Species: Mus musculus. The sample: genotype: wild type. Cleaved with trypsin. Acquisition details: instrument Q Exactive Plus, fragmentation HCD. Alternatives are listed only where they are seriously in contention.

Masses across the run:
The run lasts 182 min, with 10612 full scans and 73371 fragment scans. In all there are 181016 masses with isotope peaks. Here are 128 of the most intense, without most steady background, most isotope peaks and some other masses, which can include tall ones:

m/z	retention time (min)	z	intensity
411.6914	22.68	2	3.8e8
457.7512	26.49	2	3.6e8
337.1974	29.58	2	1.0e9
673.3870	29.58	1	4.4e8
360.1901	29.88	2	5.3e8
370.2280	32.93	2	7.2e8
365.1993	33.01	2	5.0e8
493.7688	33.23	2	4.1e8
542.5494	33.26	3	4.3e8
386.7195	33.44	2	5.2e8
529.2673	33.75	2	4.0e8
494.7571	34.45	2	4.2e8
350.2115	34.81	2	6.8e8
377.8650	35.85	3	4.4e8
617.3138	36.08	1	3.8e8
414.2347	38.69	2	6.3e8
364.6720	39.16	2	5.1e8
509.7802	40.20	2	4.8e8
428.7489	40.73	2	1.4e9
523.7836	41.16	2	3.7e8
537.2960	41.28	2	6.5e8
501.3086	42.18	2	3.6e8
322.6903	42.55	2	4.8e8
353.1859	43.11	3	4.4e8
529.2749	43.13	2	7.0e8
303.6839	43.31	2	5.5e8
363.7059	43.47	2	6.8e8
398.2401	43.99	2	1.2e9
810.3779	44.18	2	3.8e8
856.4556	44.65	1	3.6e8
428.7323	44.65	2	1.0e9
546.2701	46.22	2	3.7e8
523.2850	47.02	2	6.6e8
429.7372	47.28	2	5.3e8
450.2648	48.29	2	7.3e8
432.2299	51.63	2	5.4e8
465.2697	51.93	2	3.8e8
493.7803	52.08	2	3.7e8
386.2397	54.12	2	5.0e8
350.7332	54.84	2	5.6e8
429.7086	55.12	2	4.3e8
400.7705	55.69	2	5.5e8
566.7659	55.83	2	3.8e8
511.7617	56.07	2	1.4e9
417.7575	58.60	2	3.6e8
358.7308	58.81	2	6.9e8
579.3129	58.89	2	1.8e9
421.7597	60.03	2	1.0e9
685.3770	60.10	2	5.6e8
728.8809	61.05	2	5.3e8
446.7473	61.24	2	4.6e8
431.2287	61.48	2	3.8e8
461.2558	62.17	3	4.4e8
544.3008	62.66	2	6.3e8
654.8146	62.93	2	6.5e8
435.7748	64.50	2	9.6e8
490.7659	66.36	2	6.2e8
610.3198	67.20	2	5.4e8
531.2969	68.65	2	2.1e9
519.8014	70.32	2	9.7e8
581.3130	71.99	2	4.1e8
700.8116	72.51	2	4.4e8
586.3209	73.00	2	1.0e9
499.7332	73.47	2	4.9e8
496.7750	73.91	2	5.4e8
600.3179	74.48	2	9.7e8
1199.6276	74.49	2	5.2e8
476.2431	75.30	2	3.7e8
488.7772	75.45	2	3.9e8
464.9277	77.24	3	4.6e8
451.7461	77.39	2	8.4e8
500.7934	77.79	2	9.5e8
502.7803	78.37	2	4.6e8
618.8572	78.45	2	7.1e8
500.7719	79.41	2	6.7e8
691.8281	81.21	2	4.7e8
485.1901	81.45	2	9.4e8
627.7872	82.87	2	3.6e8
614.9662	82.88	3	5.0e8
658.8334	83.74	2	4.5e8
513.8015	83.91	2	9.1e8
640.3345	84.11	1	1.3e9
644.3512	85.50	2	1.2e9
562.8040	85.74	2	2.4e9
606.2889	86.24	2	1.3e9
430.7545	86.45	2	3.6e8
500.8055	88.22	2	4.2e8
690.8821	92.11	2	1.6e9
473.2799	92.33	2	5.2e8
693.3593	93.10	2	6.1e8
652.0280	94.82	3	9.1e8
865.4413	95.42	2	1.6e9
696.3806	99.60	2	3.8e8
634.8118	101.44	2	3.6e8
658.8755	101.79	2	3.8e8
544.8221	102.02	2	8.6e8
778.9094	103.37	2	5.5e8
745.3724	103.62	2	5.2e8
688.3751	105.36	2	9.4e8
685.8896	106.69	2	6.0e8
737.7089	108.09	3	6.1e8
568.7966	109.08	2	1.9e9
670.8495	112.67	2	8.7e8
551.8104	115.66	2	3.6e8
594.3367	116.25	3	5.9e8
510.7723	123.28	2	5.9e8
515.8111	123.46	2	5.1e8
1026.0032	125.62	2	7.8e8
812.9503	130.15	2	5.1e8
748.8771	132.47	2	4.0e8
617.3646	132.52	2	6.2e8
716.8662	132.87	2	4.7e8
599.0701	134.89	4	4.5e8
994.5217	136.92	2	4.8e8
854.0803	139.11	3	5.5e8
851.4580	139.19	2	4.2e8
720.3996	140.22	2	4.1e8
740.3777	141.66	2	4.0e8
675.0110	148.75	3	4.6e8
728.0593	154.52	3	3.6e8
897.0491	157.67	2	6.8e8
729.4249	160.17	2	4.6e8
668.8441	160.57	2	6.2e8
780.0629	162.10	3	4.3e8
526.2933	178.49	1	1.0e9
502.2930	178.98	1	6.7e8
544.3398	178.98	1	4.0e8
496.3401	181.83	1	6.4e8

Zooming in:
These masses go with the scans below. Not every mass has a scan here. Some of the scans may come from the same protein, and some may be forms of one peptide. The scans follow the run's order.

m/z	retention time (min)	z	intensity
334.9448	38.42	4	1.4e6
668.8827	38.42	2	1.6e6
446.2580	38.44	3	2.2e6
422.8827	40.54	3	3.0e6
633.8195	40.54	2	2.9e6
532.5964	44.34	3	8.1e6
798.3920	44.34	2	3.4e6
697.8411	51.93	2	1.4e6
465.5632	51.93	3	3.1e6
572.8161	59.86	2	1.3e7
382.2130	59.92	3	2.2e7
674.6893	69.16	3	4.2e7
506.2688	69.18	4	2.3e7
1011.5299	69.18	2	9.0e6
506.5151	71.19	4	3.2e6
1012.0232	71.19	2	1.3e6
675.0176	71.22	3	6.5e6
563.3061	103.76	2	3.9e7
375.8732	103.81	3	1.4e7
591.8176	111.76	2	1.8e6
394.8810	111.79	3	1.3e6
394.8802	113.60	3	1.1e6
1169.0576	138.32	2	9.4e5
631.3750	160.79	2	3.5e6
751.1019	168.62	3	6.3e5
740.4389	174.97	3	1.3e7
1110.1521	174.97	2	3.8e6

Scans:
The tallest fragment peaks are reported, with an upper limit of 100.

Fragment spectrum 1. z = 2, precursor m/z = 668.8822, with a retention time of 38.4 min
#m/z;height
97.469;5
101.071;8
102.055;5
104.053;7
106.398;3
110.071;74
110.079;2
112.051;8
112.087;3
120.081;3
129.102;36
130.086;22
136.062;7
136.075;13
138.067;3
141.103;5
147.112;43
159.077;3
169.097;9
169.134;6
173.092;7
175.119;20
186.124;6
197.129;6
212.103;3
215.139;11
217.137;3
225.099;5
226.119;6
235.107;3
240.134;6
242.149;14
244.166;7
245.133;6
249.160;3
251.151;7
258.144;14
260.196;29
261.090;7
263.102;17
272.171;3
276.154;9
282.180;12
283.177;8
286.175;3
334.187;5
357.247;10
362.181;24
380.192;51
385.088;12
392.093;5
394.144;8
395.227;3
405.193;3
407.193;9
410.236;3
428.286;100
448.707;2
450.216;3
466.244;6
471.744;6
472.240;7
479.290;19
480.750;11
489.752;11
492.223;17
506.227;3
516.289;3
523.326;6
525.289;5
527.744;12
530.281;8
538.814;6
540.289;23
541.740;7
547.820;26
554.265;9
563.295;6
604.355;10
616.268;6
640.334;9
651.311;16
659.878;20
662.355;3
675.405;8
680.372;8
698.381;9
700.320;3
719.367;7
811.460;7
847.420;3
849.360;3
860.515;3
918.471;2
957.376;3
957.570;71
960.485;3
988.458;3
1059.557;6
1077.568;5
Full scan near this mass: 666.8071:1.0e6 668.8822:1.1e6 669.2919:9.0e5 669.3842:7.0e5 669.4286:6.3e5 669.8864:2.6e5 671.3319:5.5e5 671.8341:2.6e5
Plausible peptides:
1. ELHPK[Carbamidomethyl]TQSVLK - 90%
Source protein: NADH:ubiquinone oxidoreductase core subunit V3 (Ndufv3, Q3U422)
Peak labels:
* 147.112 = y1+
* 260.196 = y2+
* 675.405 = y6+
* 860.515 = y7+
* 957.570 = y8+
* 479.290 = y8++
* 547.820 = y9++
* 604.355 = y10++
* 380.192 = b3+
* 662.355 = b5+
* 489.752 = b8++
* 1077.568 = b9+
* 129.102 = y1-H2O+
* 130.086 = y1-NH3+
* 428.286 = y4-H2O+
* 538.814 = y9-H2O++
* 362.181 = b3-H2O+
* 960.485 = b8-H2O+
* 480.750 = b8-H2O++
* 1059.557 = b9-H2O+
* 530.281 = b9-H2O++
* 102.055 = a1+
* 215.139 = a2+
* 659.878 = precursor-H2O++
* 251.151 = internal-LH
* 283.177 = internal-PK[Carbamidomethyl]
* 698.381 = internal-PK[Carbamidomethyl]TQSV
* 101.071 = immonium Q
* 110.071 = immonium H

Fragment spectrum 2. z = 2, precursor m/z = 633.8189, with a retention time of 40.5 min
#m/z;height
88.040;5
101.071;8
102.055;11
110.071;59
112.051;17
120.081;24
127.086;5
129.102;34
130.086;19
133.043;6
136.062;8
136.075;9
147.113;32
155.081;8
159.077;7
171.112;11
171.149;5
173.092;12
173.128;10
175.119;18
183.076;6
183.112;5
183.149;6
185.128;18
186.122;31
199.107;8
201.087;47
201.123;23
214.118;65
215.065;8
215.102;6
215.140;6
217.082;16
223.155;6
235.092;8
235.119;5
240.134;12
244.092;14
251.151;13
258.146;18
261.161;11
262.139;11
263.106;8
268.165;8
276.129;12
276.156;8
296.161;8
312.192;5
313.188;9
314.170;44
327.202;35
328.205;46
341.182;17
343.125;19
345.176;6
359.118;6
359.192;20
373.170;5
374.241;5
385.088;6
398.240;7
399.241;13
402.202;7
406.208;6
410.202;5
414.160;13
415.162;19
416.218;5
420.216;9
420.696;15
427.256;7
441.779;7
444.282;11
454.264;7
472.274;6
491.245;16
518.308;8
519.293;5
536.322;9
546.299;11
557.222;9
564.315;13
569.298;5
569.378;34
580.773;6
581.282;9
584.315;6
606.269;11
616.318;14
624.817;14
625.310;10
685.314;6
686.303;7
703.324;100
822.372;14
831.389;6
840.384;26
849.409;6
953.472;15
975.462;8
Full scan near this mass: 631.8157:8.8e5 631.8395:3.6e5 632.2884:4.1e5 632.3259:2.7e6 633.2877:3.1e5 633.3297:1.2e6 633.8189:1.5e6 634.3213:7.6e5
Plausible peptides:
1. Q[Deamidated]AILHPDTNEK - 99%
Source protein: Sideroflexin-5 (Sfxn5, Q925N0)
Peak labels:
* 147.113 = y1+
* 276.156 = y2+
* 491.245 = y4+
* 606.269 = y5+
* 703.324 = y6+
* 840.384 = y7+
* 420.696 = y7++
* 953.472 = y8+
* 569.298 = y10++
* 201.087 = b2+
* 314.170 = b3+
* 427.256 = b4+
* 564.315 = b5+
* 129.102 = y1-H2O+
* 130.086 = y1-NH3+
* 258.146 = y2-H2O+
* 373.170 = y3-NH3+
* 685.314 = y6-H2O+
* 686.303 = y6-NH3+
* 822.372 = y7-H2O+
* 183.076 = b2-H2O+
* 296.161 = b3-H2O+
* 546.299 = b5-H2O+
* 102.055 = a1+
* 173.092 = a2+
* 536.322 = a5+
* 624.817 = precursor-H2O++
* 625.310 = precursor-NH3++
* 557.222 = internal-PDTNE
* 88.040 = immonium D
* 110.071 = immonium H

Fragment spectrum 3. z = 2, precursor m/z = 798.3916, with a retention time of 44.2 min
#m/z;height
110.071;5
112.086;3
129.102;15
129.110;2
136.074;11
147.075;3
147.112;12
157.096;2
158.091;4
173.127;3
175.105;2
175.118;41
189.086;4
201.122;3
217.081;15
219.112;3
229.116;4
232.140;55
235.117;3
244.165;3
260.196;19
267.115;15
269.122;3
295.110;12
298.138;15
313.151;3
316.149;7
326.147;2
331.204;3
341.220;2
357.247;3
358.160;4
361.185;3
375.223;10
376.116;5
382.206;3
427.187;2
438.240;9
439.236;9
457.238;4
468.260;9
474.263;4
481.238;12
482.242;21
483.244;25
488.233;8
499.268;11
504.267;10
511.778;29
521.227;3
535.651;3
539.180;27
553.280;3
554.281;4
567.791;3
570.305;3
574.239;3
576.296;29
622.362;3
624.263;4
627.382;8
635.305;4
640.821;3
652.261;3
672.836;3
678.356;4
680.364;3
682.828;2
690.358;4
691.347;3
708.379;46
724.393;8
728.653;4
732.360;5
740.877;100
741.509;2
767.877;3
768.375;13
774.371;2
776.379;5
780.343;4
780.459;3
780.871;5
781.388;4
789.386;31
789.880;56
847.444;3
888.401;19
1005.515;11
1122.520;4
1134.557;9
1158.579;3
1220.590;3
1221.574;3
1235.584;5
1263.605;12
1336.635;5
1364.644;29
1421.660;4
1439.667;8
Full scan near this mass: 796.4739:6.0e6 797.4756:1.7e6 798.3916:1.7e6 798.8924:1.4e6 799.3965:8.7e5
Plausible peptides:
1. DTVEESARPHLEGR - 99%
Source protein: NADH:ubiquinone oxidoreductase core subunit V3 (Ndufv3, Q3U422)
Peak labels:
* 175.118 = y1+
* 232.140 = y2+
* 361.185 = y3+
* 474.263 = y4+
* 708.379 = y6+
* 468.260 = y8++
* 511.778 = y9++
* 576.296 = y10++
* 640.821 = y11++
* 690.358 = y12++
* 740.877 = y13++
* 217.081 = b2+
* 316.149 = b3+
* 574.239 = b5+
* 888.401 = b8+
* 1122.520 = b10+
* 1235.584 = b11+
* 1364.644 = b12+
* 682.828 = b12++
* 1421.660 = b13+
* 158.091 = y1-NH3+
* 457.238 = y4-NH3+
* 691.347 = y6-NH3+
* 847.444 = y7-NH3+
* 1005.515 = y9-NH3+
* 1134.557 = y10-NH3+
* 567.791 = y10-NH3++
* 1263.605 = y11-NH3+
* 732.360 = y13-NH3++
* 298.138 = b3-H2O+
* 427.187 = b4-H2O+
* 189.086 = a2+
* 789.386 = precursor-H2O++
* 789.880 = precursor-NH3++
* 173.127 = internal-TV-CO
* 201.122 = internal-TV
* 229.116 = internal-VE
* 235.117 = internal-PH
* 358.160 = internal-VEE
* 110.071 = immonium H
* 112.086 = immonium R-NH3

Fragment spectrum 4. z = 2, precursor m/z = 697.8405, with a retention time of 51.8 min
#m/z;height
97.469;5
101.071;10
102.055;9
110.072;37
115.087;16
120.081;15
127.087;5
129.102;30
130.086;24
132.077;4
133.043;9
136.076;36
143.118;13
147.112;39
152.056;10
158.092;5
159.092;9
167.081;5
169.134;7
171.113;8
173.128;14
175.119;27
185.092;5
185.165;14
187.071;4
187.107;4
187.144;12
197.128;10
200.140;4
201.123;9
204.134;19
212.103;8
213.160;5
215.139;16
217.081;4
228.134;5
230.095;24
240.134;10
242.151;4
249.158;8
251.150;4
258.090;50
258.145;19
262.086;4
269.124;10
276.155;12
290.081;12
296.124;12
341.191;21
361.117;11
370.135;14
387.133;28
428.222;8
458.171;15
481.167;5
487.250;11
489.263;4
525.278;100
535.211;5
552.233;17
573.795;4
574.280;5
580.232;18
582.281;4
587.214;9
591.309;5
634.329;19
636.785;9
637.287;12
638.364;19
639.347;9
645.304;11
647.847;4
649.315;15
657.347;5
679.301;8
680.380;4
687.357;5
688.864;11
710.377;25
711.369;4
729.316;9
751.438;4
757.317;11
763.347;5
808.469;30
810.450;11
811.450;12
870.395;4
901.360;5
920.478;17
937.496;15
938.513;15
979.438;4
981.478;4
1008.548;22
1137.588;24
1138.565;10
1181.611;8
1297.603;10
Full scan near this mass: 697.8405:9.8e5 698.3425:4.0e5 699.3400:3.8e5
Plausible peptides:
1. PC[Carbamidomethyl]EAEGILPSHGK - 99%
Source protein: NADH:ubiquinone oxidoreductase core subunit V3 (Ndufv3, Q3U422)
Peak labels:
* 147.112 = y1+
* 204.134 = y2+
* 341.191 = y3+
* 428.222 = y4+
* 525.278 = y5+
* 638.364 = y6+
* 751.438 = y7+
* 808.469 = y8+
* 937.496 = y9+
* 1008.548 = y10+
* 1137.588 = y11+
* 1297.603 = y12+
* 649.315 = y12++
* 258.090 = b2+
* 387.133 = b3+
* 458.171 = b4+
* 587.214 = b5+
* 757.317 = b7+
* 870.395 = b8+
* 129.102 = y1-H2O+
* 130.086 = y1-NH3+
* 187.107 = y2-NH3+
* 920.478 = y9-NH3+
* 230.095 = a2+
* 143.118 = internal-GI-CO
* 167.081 = internal-PS-H2O
* 171.113 = internal-GI
* 185.092 = internal-PS
* 187.071 = internal-EG
* 262.086 = internal-C[Carbamidomethyl]E-CO
* 290.081 = internal-C[Carbamidomethyl]E
* 361.117 = internal-C[Carbamidomethyl]EA
* 102.055 = immonium E
* 110.072 = immonium H
* 133.043 = immonium C(cam)

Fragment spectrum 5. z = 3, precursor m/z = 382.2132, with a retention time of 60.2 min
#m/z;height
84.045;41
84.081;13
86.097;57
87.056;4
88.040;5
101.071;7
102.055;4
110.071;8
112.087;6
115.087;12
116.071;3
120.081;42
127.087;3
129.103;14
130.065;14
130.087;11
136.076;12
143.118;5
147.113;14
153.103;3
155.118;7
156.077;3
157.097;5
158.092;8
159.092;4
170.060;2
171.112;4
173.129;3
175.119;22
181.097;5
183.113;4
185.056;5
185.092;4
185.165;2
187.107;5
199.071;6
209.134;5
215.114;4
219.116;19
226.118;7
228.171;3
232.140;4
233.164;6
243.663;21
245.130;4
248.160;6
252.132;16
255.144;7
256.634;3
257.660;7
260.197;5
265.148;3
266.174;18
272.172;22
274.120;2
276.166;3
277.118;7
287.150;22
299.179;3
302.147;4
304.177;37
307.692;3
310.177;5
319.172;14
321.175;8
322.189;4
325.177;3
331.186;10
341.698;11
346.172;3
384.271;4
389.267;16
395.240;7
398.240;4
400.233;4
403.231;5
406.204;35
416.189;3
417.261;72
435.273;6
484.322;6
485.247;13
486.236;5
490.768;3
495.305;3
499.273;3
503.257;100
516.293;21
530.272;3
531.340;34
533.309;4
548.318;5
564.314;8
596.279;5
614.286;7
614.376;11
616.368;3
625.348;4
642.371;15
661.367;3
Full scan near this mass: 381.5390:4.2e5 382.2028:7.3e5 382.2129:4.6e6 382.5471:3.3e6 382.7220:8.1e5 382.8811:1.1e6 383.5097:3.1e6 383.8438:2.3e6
Plausible peptides:
1. FRLPQPSSGR - 99%
Source protein: NADH:ubiquinone oxidoreductase core subunit V3 (Ndufv3, Q3U422)
Peak labels:
* 175.119 = y1+
* 232.140 = y2+
* 319.172 = y3+
* 406.204 = y4+
* 503.257 = y5+
* 252.132 = y5++
* 304.177 = b2+
* 417.261 = b3+
* 209.134 = b3++
* 257.660 = b4++
* 642.371 = b5+
* 158.092 = y1-NH3+
* 215.114 = y2-NH3+
* 302.147 = y3-NH3+
* 485.247 = y5-H2O+
* 486.236 = y5-NH3+
* 614.286 = y6-NH3+
* 490.768 = y9-NH3++
* 287.150 = b2-NH3+
* 400.233 = b3-NH3+
* 625.348 = b5-NH3+
* 389.267 = a3+
* 614.376 = a5+
* 157.097 = internal-PS-CO
* 185.092 = internal-PS
* 226.118 = internal-PQ
* 495.305 = internal-RLPQ
* 84.045 = immonium Q-NH3
* 86.097 = immonium L/I
* 101.071 = immonium Q
* 112.087 = immonium R-NH3
* 120.081 = immonium F

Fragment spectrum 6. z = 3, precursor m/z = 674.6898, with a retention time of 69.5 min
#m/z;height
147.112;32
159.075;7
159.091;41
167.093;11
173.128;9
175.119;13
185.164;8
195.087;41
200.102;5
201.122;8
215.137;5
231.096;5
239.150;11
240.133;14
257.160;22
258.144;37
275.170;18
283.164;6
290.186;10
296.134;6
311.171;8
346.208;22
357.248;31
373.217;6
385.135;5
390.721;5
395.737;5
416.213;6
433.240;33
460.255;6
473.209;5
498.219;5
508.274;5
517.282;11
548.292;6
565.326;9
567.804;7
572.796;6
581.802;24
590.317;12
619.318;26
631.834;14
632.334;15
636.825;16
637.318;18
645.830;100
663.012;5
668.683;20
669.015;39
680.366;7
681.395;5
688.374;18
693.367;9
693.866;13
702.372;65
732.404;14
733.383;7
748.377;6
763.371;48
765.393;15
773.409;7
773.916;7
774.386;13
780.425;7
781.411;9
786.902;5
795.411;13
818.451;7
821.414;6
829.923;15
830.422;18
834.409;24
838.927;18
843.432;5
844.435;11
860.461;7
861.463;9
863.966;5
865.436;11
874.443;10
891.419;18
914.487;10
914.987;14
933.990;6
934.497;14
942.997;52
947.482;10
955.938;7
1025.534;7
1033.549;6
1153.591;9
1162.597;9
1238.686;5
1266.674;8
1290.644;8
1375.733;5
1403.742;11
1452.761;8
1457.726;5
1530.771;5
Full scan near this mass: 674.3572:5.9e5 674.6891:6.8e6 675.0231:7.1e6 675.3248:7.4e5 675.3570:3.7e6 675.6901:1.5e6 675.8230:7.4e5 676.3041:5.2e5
Plausible peptides:
1. HGTLRPGVTNEQLWSAQK - 99%
Source protein: Sideroflexin-5 (Sfxn5, Q925N0)
Peak labels:
* 147.112 = y1+
* 275.170 = y2+
* 346.208 = y3+
* 433.240 = y4+
* 619.318 = y5+
* 732.404 = y6+
* 860.461 = y7+
* 1457.726 = y13+
* 863.966 = y15++
* 914.487 = y16++
* 942.997 = y17++
* 195.087 = b2+
* 296.134 = b3+
* 565.326 = b5+
* 283.164 = b5++
* 818.451 = b8+
* 460.255 = b9++
* 1033.549 = b10+
* 517.282 = b10++
* 1162.597 = b11+
* 581.802 = b11++
* 1290.644 = b12+
* 645.830 = b12++
* 1403.742 = b13+
* 702.372 = b13++
* 795.411 = b14++
* 838.927 = b15++
* 874.443 = b16++
* 257.160 = y2-H2O+
* 258.144 = y2-NH3+
* 416.213 = y4-NH3+
* 843.432 = y7-NH3+
* 933.990 = y17-H2O++
* 934.497 = y17-NH3++
* 548.292 = b5-NH3+
* 508.274 = b10-H2O++
* 572.796 = b11-H2O++
* 636.825 = b12-H2O++
* 637.318 = b12-NH3++
* 693.367 = b13-H2O++
* 693.866 = b13-NH3++
* 786.902 = b14-NH3++
* 829.923 = b15-H2O++
* 830.422 = b15-NH3++
* 865.436 = b16-H2O++
* 167.093 = a2+
* 1375.733 = a13+
* 668.683 = precursor-H2O+++
* 669.015 = precursor-NH3+++
* 159.075 = internal-GT
* 173.128 = internal-VT-CO
* 200.102 = internal-AQ
* 201.122 = internal-VT
* 215.137 = internal-TL
* 159.091 = immonium W
* 914.987 = y16++ M+1

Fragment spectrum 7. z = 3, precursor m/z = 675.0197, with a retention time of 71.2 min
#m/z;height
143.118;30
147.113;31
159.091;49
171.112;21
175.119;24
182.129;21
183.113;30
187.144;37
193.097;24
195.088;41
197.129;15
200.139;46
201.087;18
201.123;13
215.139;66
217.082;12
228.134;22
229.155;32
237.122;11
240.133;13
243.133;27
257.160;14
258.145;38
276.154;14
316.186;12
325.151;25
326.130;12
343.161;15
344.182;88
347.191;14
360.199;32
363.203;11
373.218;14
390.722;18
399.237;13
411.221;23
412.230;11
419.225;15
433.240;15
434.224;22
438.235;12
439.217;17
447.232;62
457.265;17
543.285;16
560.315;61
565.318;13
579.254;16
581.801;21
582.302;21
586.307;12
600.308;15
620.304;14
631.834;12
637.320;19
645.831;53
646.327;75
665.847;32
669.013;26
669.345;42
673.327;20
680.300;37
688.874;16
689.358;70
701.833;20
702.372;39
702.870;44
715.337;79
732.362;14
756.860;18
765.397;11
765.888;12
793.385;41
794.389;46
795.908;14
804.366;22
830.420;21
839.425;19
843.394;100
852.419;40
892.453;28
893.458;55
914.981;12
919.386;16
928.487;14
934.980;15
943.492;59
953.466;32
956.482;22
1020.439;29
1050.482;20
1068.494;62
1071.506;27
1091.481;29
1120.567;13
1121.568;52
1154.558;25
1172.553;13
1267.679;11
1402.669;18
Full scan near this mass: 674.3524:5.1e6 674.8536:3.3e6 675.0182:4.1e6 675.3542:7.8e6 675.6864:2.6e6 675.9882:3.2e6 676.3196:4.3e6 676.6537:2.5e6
Compared with scan 6, the neutral mass is about 0.99 Da heavier. The peaks in common include scan 6's b2+, b5+, b11++, b12++, b13++ and y1+. Shifted by that mass, divided by the ion's charge: that scan's y2+ to 276.154, y3+ to 347.191, y4+ to 434.224, y5+ to 620.304, y16++ to 914.981.
Plausible peptides:
1. HGTLRPGVTNEQLWSAQ[Deamidated]K - 95%
Source protein: Sideroflexin-5 (Sfxn5, Q925N0)
Peak labels:
* 147.113 = y1+
* 276.154 = y2+
* 347.191 = y3+
* 434.224 = y4+
* 620.304 = y5+
* 914.981 = y16++
* 943.492 = y17++
* 195.088 = b2+
* 565.318 = b5+
* 360.199 = b7++
* 581.801 = b11++
* 645.831 = b12++
* 702.372 = b13++
* 258.145 = y2-H2O+
* 934.980 = y17-NH3++
* 637.320 = b12-NH3++
* 830.420 = b15-NH3++
* 669.013 = precursor-H2O+++
* 669.345 = precursor-NH3+++
* 159.091 = immonium W
* 582.302 = b11++ M+1
* 646.327 = b12++ M+1
* 702.870 = b13++ M+1

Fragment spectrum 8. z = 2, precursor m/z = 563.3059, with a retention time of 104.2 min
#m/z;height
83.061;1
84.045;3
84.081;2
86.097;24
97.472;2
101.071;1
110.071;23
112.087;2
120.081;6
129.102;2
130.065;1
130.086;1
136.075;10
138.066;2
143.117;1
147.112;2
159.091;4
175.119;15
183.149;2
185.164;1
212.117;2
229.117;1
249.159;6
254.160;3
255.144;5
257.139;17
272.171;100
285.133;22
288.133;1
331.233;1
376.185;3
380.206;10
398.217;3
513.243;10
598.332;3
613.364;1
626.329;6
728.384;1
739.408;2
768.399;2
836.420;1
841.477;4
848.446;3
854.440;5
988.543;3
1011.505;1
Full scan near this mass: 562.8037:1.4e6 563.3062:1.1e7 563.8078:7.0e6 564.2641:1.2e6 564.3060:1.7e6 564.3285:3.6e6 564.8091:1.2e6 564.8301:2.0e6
Plausible peptides:
1. HFLDIIDPR - 99%
Source protein: Sideroflexin-5 (Sfxn5, Q925N0)
Peak labels:
* 175.119 = y1+
* 272.171 = y2+
* 613.364 = y5+
* 728.384 = y6+
* 841.477 = y7+
* 988.543 = y8+
* 285.133 = b2+
* 398.217 = b3+
* 513.243 = b4+
* 626.329 = b5+
* 739.408 = b6+
* 854.440 = b7+
* 254.160 = y2-H2O+
* 255.144 = y2-NH3+
* 380.206 = b3-H2O+
* 836.420 = b7-H2O+
* 257.139 = a2+
* 598.332 = a5+
* 229.117 = internal-LD
* 376.185 = internal-FLD
* 86.097 = immonium L/I
* 110.071 = immonium H
* 112.087 = immonium R-NH3
* 120.081 = immonium F

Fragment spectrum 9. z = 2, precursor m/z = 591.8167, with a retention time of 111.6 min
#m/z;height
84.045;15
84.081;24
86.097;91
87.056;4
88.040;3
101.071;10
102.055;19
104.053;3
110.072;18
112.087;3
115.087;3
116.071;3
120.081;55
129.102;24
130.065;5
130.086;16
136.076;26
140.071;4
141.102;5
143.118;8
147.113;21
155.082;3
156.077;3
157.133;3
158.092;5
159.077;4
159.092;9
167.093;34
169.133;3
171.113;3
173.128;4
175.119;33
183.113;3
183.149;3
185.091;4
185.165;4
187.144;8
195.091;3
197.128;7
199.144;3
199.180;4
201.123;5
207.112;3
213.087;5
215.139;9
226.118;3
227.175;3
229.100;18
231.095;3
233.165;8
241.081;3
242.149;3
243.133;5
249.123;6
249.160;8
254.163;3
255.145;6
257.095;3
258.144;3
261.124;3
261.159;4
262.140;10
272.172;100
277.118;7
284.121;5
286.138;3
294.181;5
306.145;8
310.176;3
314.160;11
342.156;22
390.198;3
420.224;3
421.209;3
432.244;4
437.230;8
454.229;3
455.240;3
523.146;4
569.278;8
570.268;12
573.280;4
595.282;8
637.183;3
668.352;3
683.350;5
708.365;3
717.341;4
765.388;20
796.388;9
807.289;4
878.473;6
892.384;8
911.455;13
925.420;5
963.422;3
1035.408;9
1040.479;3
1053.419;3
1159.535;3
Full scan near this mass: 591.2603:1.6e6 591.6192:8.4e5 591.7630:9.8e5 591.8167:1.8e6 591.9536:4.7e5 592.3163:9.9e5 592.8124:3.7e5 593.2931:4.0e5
Plausible peptides:
1. H[Carbamidomethyl]FLDIIDPR - 50%
2. [Carbamidomethyl]-HFLDIIDPR - 20%
3. something else - 30%
Localization is not certain.
Source protein: Sideroflexin-5 (Sfxn5, Q925N0), if the peptide is right
Peak labels (best match):
* 175.119 = y1+
* 272.172 = y2+
* 342.156 = b2+
* 455.240 = b3+
* 570.268 = b4+
* 683.350 = b5+
* 911.455 = b7+
* 158.092 = y1-NH3+
* 254.163 = y2-H2O+
* 255.145 = y2-NH3+
* 437.230 = b3-H2O+
* 167.093 = a1+
* 314.160 = a2+
* 185.091 = internal-DP-CO
* 199.180 = internal-II-CO
* 213.087 = internal-DP
* 227.175 = internal-II
* 233.165 = internal-FL-CO
* 261.159 = internal-FL
* 86.097 = immonium L/I
* 88.040 = immonium D
* 110.072 = immonium H
* 112.087 = immonium R-NH3
* 120.081 = immonium F

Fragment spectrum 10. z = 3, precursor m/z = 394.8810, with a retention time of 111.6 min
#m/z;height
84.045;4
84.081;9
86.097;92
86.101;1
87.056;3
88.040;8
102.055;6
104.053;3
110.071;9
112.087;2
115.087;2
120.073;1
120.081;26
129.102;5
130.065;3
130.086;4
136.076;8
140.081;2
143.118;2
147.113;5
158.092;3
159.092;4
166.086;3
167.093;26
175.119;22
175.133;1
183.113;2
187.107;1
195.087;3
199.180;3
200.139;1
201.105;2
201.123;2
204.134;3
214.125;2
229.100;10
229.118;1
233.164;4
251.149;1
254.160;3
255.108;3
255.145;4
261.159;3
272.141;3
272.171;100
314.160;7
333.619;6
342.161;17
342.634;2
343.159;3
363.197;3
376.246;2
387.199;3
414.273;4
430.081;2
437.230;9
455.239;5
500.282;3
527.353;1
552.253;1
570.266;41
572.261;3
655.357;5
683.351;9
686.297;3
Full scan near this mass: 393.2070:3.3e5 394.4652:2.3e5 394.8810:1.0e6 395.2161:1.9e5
Relative to scan 8, this peptide measures about 57.02 Da heavier. Recurring here: scan 8's y1+ and y2+. Moved by the same mass: that scan's b3+ to 455.239, b4+ to 570.266, b5+ to 683.351.
Plausible peptides:
1. [Carbamidomethyl]-HFLDIIDPR - 55%
2. H[Carbamidomethyl]FLDIIDPR - 35%
Localization is not certain.
Source protein: Sideroflexin-5 (Sfxn5, Q925N0)
Peak labels (best match):
* 175.119 = y1+
* 272.171 = y2+
* 387.199 = y3+
* 500.282 = y4+
* 195.087 = b1+
* 455.239 = b3+
* 570.266 = b4+
* 683.351 = b5+
* 158.092 = y1-NH3+
* 254.160 = y2-H2O+
* 255.145 = y2-NH3+
* 437.230 = b3-H2O+
* 552.253 = b4-H2O+
* 167.093 = a1+
* 314.160 = a2+
* 655.357 = a5+
* 201.123 = internal-LD-CO
* 229.118 = internal-LD
* 233.164 = internal-FL-CO
* 261.159 = internal-FL
* 86.097 = immonium L/I
* 88.040 = immonium D
* 110.071 = immonium H
* 112.087 = immonium R-NH3
* 120.081 = immonium F

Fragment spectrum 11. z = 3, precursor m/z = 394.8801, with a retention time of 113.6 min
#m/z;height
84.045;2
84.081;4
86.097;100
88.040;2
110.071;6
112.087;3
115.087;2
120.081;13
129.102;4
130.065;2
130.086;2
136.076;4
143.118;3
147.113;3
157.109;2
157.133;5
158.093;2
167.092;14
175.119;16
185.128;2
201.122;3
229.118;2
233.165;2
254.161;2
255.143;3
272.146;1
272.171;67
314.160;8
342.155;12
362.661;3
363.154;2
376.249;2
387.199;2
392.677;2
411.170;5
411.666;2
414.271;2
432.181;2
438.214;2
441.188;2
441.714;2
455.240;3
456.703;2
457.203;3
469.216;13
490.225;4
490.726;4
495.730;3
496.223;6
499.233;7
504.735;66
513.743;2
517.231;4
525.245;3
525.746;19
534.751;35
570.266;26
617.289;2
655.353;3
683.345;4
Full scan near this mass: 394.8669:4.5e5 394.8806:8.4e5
Plausible peptides:
1. [Carbamidomethyl]-HFLDIIDPR - 45%
2. H[Carbamidomethyl]FLDIIDPR - 30%
3. something else - 25%
Localization is not certain.
Source protein: Sideroflexin-5 (Sfxn5, Q925N0), if the peptide is right
Peak labels (best match):
* 175.119 = y1+
* 272.171 = y2+
* 387.199 = y3+
* 342.155 = b2+
* 455.240 = b3+
* 570.266 = b4+
* 683.345 = b5+
* 157.109 = y1-H2O+
* 158.093 = y1-NH3+
* 254.161 = y2-H2O+
* 255.143 = y2-NH3+
* 167.092 = a1+
* 314.160 = a2+
* 655.353 = a5+
* 201.122 = internal-LD-CO
* 229.118 = internal-LD
* 86.097 = immonium L/I
* 88.040 = immonium D
* 110.071 = immonium H
* 112.087 = immonium R-NH3
* 120.081 = immonium F

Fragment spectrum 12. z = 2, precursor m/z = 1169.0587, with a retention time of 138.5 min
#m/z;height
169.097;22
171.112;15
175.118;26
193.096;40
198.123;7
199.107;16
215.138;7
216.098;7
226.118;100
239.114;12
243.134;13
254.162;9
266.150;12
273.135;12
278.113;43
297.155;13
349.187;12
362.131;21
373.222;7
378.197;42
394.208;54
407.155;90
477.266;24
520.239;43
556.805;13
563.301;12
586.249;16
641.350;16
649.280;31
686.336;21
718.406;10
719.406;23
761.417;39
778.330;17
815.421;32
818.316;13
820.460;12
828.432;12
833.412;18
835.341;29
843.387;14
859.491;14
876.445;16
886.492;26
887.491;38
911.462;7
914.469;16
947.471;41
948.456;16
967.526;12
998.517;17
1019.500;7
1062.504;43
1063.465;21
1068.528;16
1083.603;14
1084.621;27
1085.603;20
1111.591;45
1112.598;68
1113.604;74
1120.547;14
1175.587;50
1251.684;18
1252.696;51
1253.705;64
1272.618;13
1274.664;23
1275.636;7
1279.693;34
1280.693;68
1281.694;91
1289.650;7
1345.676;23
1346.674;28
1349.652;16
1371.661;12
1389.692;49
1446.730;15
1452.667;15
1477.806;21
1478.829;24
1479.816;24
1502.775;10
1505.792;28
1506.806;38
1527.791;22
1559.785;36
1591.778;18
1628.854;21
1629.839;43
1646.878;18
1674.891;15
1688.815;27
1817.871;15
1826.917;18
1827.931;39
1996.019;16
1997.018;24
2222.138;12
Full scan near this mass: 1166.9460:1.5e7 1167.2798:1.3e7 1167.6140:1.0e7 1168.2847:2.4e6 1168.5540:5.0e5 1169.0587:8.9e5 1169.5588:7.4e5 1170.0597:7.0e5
Plausible peptides:
1. [Carbamidomethyl]-YGELEEGIDVLDADGNLVGSSK - 70%
2. something else - 30%
Source protein: Sideroflexin-5 (Sfxn5, Q925N0), if the peptide is right
Peak labels:
* 378.197 = y4+
* 477.266 = y5+
* 761.417 = y8+
* 876.445 = y9+
* 947.471 = y10+
* 1062.504 = y11+
* 1175.587 = y12+
* 1274.664 = y13+
* 1389.692 = y14+
* 1502.775 = y15+
* 1559.785 = y16+
* 1688.815 = y17+
* 1817.871 = y18+
* 278.113 = b2+
* 407.155 = b3+
* 520.239 = b4+
* 649.280 = b5+
* 778.330 = b6+
* 835.341 = b7+
* 1063.465 = b9+
* 1275.636 = b11+
* 1371.661 = y14-H2O+
* 686.336 = y14-H2O++
* 193.096 = a1+

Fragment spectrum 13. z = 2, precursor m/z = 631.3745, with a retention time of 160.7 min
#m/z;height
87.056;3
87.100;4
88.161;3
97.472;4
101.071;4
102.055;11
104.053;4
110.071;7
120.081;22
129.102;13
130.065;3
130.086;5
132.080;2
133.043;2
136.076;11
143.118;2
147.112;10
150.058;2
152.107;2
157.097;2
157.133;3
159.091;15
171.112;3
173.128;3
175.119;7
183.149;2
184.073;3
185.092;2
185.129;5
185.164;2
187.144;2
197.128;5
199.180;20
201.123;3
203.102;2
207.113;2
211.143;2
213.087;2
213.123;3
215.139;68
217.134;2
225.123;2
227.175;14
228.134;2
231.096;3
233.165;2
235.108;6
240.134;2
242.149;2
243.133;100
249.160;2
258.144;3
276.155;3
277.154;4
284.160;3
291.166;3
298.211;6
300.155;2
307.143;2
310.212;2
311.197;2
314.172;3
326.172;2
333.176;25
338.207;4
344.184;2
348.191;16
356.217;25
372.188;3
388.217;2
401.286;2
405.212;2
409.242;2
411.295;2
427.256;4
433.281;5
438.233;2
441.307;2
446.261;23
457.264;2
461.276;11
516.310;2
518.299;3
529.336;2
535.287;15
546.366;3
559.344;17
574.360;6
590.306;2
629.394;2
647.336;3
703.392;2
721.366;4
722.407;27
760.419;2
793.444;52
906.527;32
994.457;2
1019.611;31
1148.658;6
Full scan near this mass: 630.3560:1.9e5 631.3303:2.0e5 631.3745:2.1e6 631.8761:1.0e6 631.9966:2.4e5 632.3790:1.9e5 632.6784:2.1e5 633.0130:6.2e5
Plausible peptides:
1. LELLAYLLGEK - 99%
Source protein: Glutathione S-transferase kappa 1 (Gstk1, Q9DCM2)
Peak labels:
* 147.112 = y1+
* 276.155 = y2+
* 333.176 = y3+
* 446.261 = y4+
* 559.344 = y5+
* 722.407 = y6+
* 793.444 = y7+
* 906.527 = y8+
* 1019.611 = y9+
* 1148.658 = y10+
* 243.133 = b2+
* 356.217 = b3+
* 129.102 = y1-H2O+
* 130.086 = y1-NH3+
* 258.144 = y2-H2O+
* 388.217 = y7-H2O++
* 225.123 = b2-H2O+
* 338.207 = b3-H2O+
* 215.139 = a2+
* 143.118 = internal-LG-CO
* 157.133 = internal-LA-CO
* 171.112 = internal-LG
* 185.129 = internal-LA
* 199.180 = internal-LL-CO
* 207.113 = internal-AY-CO
* 227.175 = internal-LL
* 235.108 = internal-AY
* 249.160 = internal-YL-CO
* 277.154 = internal-YL
* 298.211 = internal-LLA
* 300.155 = internal-LGE
* 348.191 = internal-LAY
* 427.256 = internal-ELLA
* 461.276 = internal-LLAY
* 102.055 = immonium E
* 136.076 = immonium Y

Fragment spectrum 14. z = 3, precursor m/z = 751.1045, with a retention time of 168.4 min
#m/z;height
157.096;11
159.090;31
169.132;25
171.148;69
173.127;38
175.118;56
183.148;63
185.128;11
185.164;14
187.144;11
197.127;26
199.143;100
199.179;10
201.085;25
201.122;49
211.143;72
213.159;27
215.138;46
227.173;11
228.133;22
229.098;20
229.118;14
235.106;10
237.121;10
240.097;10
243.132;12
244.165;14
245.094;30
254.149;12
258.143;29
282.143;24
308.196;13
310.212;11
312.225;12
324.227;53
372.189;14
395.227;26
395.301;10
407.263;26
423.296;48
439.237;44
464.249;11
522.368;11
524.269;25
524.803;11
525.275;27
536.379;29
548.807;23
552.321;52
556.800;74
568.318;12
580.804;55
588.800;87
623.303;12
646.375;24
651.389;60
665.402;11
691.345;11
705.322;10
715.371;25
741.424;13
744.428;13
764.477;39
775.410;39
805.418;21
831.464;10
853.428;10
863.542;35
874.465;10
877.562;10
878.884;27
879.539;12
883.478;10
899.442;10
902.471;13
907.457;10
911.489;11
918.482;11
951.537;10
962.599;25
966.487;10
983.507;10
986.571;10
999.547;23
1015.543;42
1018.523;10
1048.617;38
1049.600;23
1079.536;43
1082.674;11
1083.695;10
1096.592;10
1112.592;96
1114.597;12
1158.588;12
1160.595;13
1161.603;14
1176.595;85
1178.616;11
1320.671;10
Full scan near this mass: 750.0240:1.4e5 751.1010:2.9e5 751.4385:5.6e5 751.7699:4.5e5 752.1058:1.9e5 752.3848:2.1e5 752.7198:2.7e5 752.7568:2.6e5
Plausible peptides:
1. VVLPMPILVLPPIVM[Oxidation]SM[Oxidation]LEK - 90%
Source protein: Sideroflexin-5 (Sfxn5, Q925N0)
Peak labels:
* 623.303 = y5+
* 1079.536 = y9+
* 1176.595 = y10+
* 588.800 = y10++
* 199.143 = b2+
* 312.225 = b3+
* 863.542 = b8+
* 962.599 = b9+
* 258.143 = y2-H2O+
* 1015.543 = y9-CH4SO+
* 1112.592 = y10-CH4SO+
* 1158.588 = y10-H2O+
* 556.800 = y10-CH4SO++
* 171.148 = a2+

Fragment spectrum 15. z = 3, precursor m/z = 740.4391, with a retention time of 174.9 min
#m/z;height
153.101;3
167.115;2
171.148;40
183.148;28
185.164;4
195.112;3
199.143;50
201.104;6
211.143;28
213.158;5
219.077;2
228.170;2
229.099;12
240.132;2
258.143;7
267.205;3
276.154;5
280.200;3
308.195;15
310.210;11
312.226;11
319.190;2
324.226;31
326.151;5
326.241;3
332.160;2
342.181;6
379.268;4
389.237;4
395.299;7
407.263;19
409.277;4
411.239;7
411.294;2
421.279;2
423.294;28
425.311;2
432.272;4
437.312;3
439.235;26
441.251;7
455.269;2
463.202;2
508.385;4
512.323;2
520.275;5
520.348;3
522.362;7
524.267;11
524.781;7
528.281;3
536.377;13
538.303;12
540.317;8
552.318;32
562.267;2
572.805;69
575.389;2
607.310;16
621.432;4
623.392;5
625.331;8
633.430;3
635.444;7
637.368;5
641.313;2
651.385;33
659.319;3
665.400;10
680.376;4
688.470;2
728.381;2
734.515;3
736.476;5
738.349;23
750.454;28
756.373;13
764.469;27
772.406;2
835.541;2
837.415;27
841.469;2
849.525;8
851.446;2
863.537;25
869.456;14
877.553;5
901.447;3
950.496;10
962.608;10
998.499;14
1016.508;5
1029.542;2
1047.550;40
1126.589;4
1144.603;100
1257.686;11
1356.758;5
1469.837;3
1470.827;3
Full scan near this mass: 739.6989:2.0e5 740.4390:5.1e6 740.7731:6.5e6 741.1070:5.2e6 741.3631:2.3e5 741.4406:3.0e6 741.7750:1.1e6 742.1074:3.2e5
Relative to scan 14, this peptide measures about 32.00 Da lighter. The peaks in common include scan 14's b2+, b3+, b8+ and b9+. Moved by the same mass, divided by the ion's charge: that scan's y9+ to 1047.550, y10+ to 1144.603, y10++ to 572.805.
Plausible peptides:
1. VVLPMPILVLPPIVMSMLEK - 99%
Source protein: Sideroflexin-5 (Sfxn5, Q925N0)
Peak labels:
* 276.154 = y2+
* 389.237 = y3+
* 520.275 = y4+
* 607.310 = y5+
* 738.349 = y6+
* 837.415 = y7+
* 950.496 = y8+
* 1047.550 = y9+
* 1144.603 = y10+
* 572.805 = y10++
* 1257.686 = y11+
* 1356.758 = y12+
* 1469.837 = y13+
* 199.143 = b2+
* 312.226 = b3+
* 409.277 = b4+
* 540.317 = b5+
* 637.368 = b6+
* 750.454 = b7+
* 863.537 = b8+
* 962.608 = b9+
* 258.143 = y2-H2O+
* 1029.542 = y9-H2O+
* 1126.589 = y10-H2O+
* 171.148 = a2+
* 512.323 = a5+
* 835.541 = a8+
* 167.115 = internal-PP-CO
* 183.148 = internal-LP-CO
* 185.164 = internal-VL-CO
* 195.112 = internal-PP
* 201.104 = internal-PM-CO
* 211.143 = internal-LP
* 213.158 = internal-VL
* 219.077 = internal-MS
* 229.099 = internal-PM
* 308.195 = internal-LPP
* 310.210 = internal-VLP
* 324.226 = internal-PIL
* 326.151 = internal-PMP
* 326.241 = internal-ILV
* 332.160 = internal-SML
* 342.181 = internal-LPM
* 407.263 = internal-VLPP
* 421.279 = internal-LPPI
* 423.294 = internal-PILV
* 439.235 = internal-LPMP
* 441.251 = internal-VLPM
* 455.269 = internal-MPIL
* 463.202 = internal-MSML
* 528.281 = internal-PIVMS
* 536.377 = internal-PILVL
* 538.303 = internal-PPIVM
* 552.318 = internal-PMPIL
* 625.331 = internal-PPIVMS
* 633.430 = internal-PILVLP
* 651.385 = internal-PMPILV
* 659.319 = internal-PIVMSM

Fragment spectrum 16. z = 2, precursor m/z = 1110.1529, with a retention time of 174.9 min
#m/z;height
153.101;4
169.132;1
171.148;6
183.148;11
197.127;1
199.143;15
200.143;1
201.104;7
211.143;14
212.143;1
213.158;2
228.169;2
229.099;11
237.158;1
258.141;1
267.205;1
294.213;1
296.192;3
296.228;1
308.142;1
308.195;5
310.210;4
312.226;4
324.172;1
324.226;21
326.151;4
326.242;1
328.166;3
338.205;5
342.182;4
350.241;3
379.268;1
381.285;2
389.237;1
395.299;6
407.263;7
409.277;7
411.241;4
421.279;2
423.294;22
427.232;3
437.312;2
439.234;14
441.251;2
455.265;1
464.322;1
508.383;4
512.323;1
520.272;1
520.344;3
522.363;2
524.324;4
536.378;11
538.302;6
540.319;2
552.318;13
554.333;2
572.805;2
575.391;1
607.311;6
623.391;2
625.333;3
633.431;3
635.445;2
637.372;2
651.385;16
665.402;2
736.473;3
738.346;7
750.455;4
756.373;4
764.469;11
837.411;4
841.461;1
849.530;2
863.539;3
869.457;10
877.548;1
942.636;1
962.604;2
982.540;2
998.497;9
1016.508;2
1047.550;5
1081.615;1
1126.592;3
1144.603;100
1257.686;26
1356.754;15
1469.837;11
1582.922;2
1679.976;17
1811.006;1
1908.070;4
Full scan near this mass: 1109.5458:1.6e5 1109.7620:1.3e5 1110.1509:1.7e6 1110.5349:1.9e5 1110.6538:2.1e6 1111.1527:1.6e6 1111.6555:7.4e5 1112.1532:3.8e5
Same neutral mass as scan 15, in a different charge state and at about the same time. Recurring here: scan 15's y6+, y7+, y9+, y10+, y10++, y11+, y12+ and y13+.
Plausible peptides:
1. VVLPMPILVLPPIVMSMLEK - 99%
Source protein: Sideroflexin-5 (Sfxn5, Q925N0)
Peak labels:
* 389.237 = y3+
* 520.272 = y4+
* 607.311 = y5+
* 738.346 = y6+
* 837.411 = y7+
* 1047.550 = y9+
* 1144.603 = y10+
* 572.805 = y10++
* 1257.686 = y11+
* 1356.754 = y12+
* 1469.837 = y13+
* 1582.922 = y14+
* 1679.976 = y15+
* 1811.006 = y16+
* 1908.070 = y17+
* 199.143 = b2+
* 312.226 = b3+
* 409.277 = b4+
* 540.319 = b5+
* 637.372 = b6+
* 750.455 = b7+
* 863.539 = b8+
* 962.604 = b9+
* 258.141 = y2-H2O+
* 1126.592 = y10-H2O+
* 294.213 = b3-H2O+
* 171.148 = a2+
* 381.285 = a4+
* 512.323 = a5+
* 183.148 = internal-LP-CO
* 201.104 = internal-PM-CO
* 211.143 = internal-LP
* 213.158 = internal-VL
* 229.099 = internal-PM
* 308.195 = internal-LPP
* 310.210 = internal-VLP
* 324.226 = internal-PIL
* 326.151 = internal-PMP
* 326.242 = internal-ILV
* 342.182 = internal-LPM
* 407.263 = internal-VLPP
* 421.279 = internal-LPPI
* 423.294 = internal-PILV
* 439.234 = internal-LPMP
* 441.251 = internal-VLPM
* 455.265 = internal-MPIL
* 536.378 = internal-PILVL
* 538.302 = internal-PPIVM
* 552.318 = internal-PMPIL
* 625.333 = internal-PPIVMS
* 633.431 = internal-PILVLP
* 651.385 = internal-PMPILV

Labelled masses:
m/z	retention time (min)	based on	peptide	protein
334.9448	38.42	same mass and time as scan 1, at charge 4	ELHPK[Carbamidomethyl]TQSVLK	Ndufv3
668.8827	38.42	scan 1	ELHPK[Carbamidomethyl]TQSVLK	Ndufv3
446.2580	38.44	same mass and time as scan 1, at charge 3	ELHPK[Carbamidomethyl]TQSVLK	Ndufv3
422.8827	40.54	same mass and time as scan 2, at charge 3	Q[Deamidated]AILHPDTNEK	Sfxn5
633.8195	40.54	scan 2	Q[Deamidated]AILHPDTNEK	Sfxn5
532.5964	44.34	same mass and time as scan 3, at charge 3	DTVEESARPHLEGR	Ndufv3
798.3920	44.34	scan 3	DTVEESARPHLEGR	Ndufv3
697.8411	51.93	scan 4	PC[Carbamidomethyl]EAEGILPSHGK	Ndufv3
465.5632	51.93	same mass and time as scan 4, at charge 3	PC[Carbamidomethyl]EAEGILPSHGK	Ndufv3
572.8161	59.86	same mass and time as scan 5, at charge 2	FRLPQPSSGR	Ndufv3
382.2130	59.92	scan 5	FRLPQPSSGR	Ndufv3
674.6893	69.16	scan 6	HGTLRPGVTNEQLWSAQK	Sfxn5
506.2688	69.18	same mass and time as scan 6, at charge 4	HGTLRPGVTNEQLWSAQK	Sfxn5
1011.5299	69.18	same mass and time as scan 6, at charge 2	HGTLRPGVTNEQLWSAQK	Sfxn5
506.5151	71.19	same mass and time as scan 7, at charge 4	HGTLRPGVTNEQLWSAQ[Deamidated]K	Sfxn5
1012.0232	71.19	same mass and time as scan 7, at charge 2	HGTLRPGVTNEQLWSAQ[Deamidated]K	Sfxn5
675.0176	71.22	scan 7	HGTLRPGVTNEQLWSAQ[Deamidated]K	Sfxn5
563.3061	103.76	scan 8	HFLDIIDPR	Sfxn5
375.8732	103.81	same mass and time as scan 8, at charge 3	HFLDIIDPR	Sfxn5
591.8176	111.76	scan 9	H[Carbamidomethyl]FLDIIDPR (only a guess)	Sfxn5, if the peptide is right
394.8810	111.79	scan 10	[Carbamidomethyl]-HFLDIIDPR (site uncertain)	Sfxn5
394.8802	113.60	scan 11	[Carbamidomethyl]-HFLDIIDPR (only a guess)	Sfxn5, if the peptide is right
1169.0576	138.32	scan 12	[Carbamidomethyl]-YGELEEGIDVLDADGNLVGSSK (uncertain)	Sfxn5, if the peptide is right
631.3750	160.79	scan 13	LELLAYLLGEK	Gstk1
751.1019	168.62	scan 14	VVLPMPILVLPPIVM[Oxidation]SM[Oxidation]LEK	Sfxn5
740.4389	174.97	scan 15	VVLPMPILVLPPIVMSMLEK	Sfxn5
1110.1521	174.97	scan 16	VVLPMPILVLPPIVMSMLEK	Sfxn5

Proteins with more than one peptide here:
- Scans 1, 3, 4 and 5: 4 peptides of NADH:ubiquinone oxidoreductase core subunit V3 (Ndufv3, Q3U422). These scans cover residues 47-57, 282-294, 385-398 and 454-463 of its 468 residues.
- Scans 2, 6, 7, 8, 10, 14, 15 and 16: 4 peptides of Sideroflexin-5 (Sfxn5, Q925N0). These scans cover residues 45-53, 74-91, 94-104 and 259-278 of its 342 residues. Scans 9, 11 and 12 may belong here too.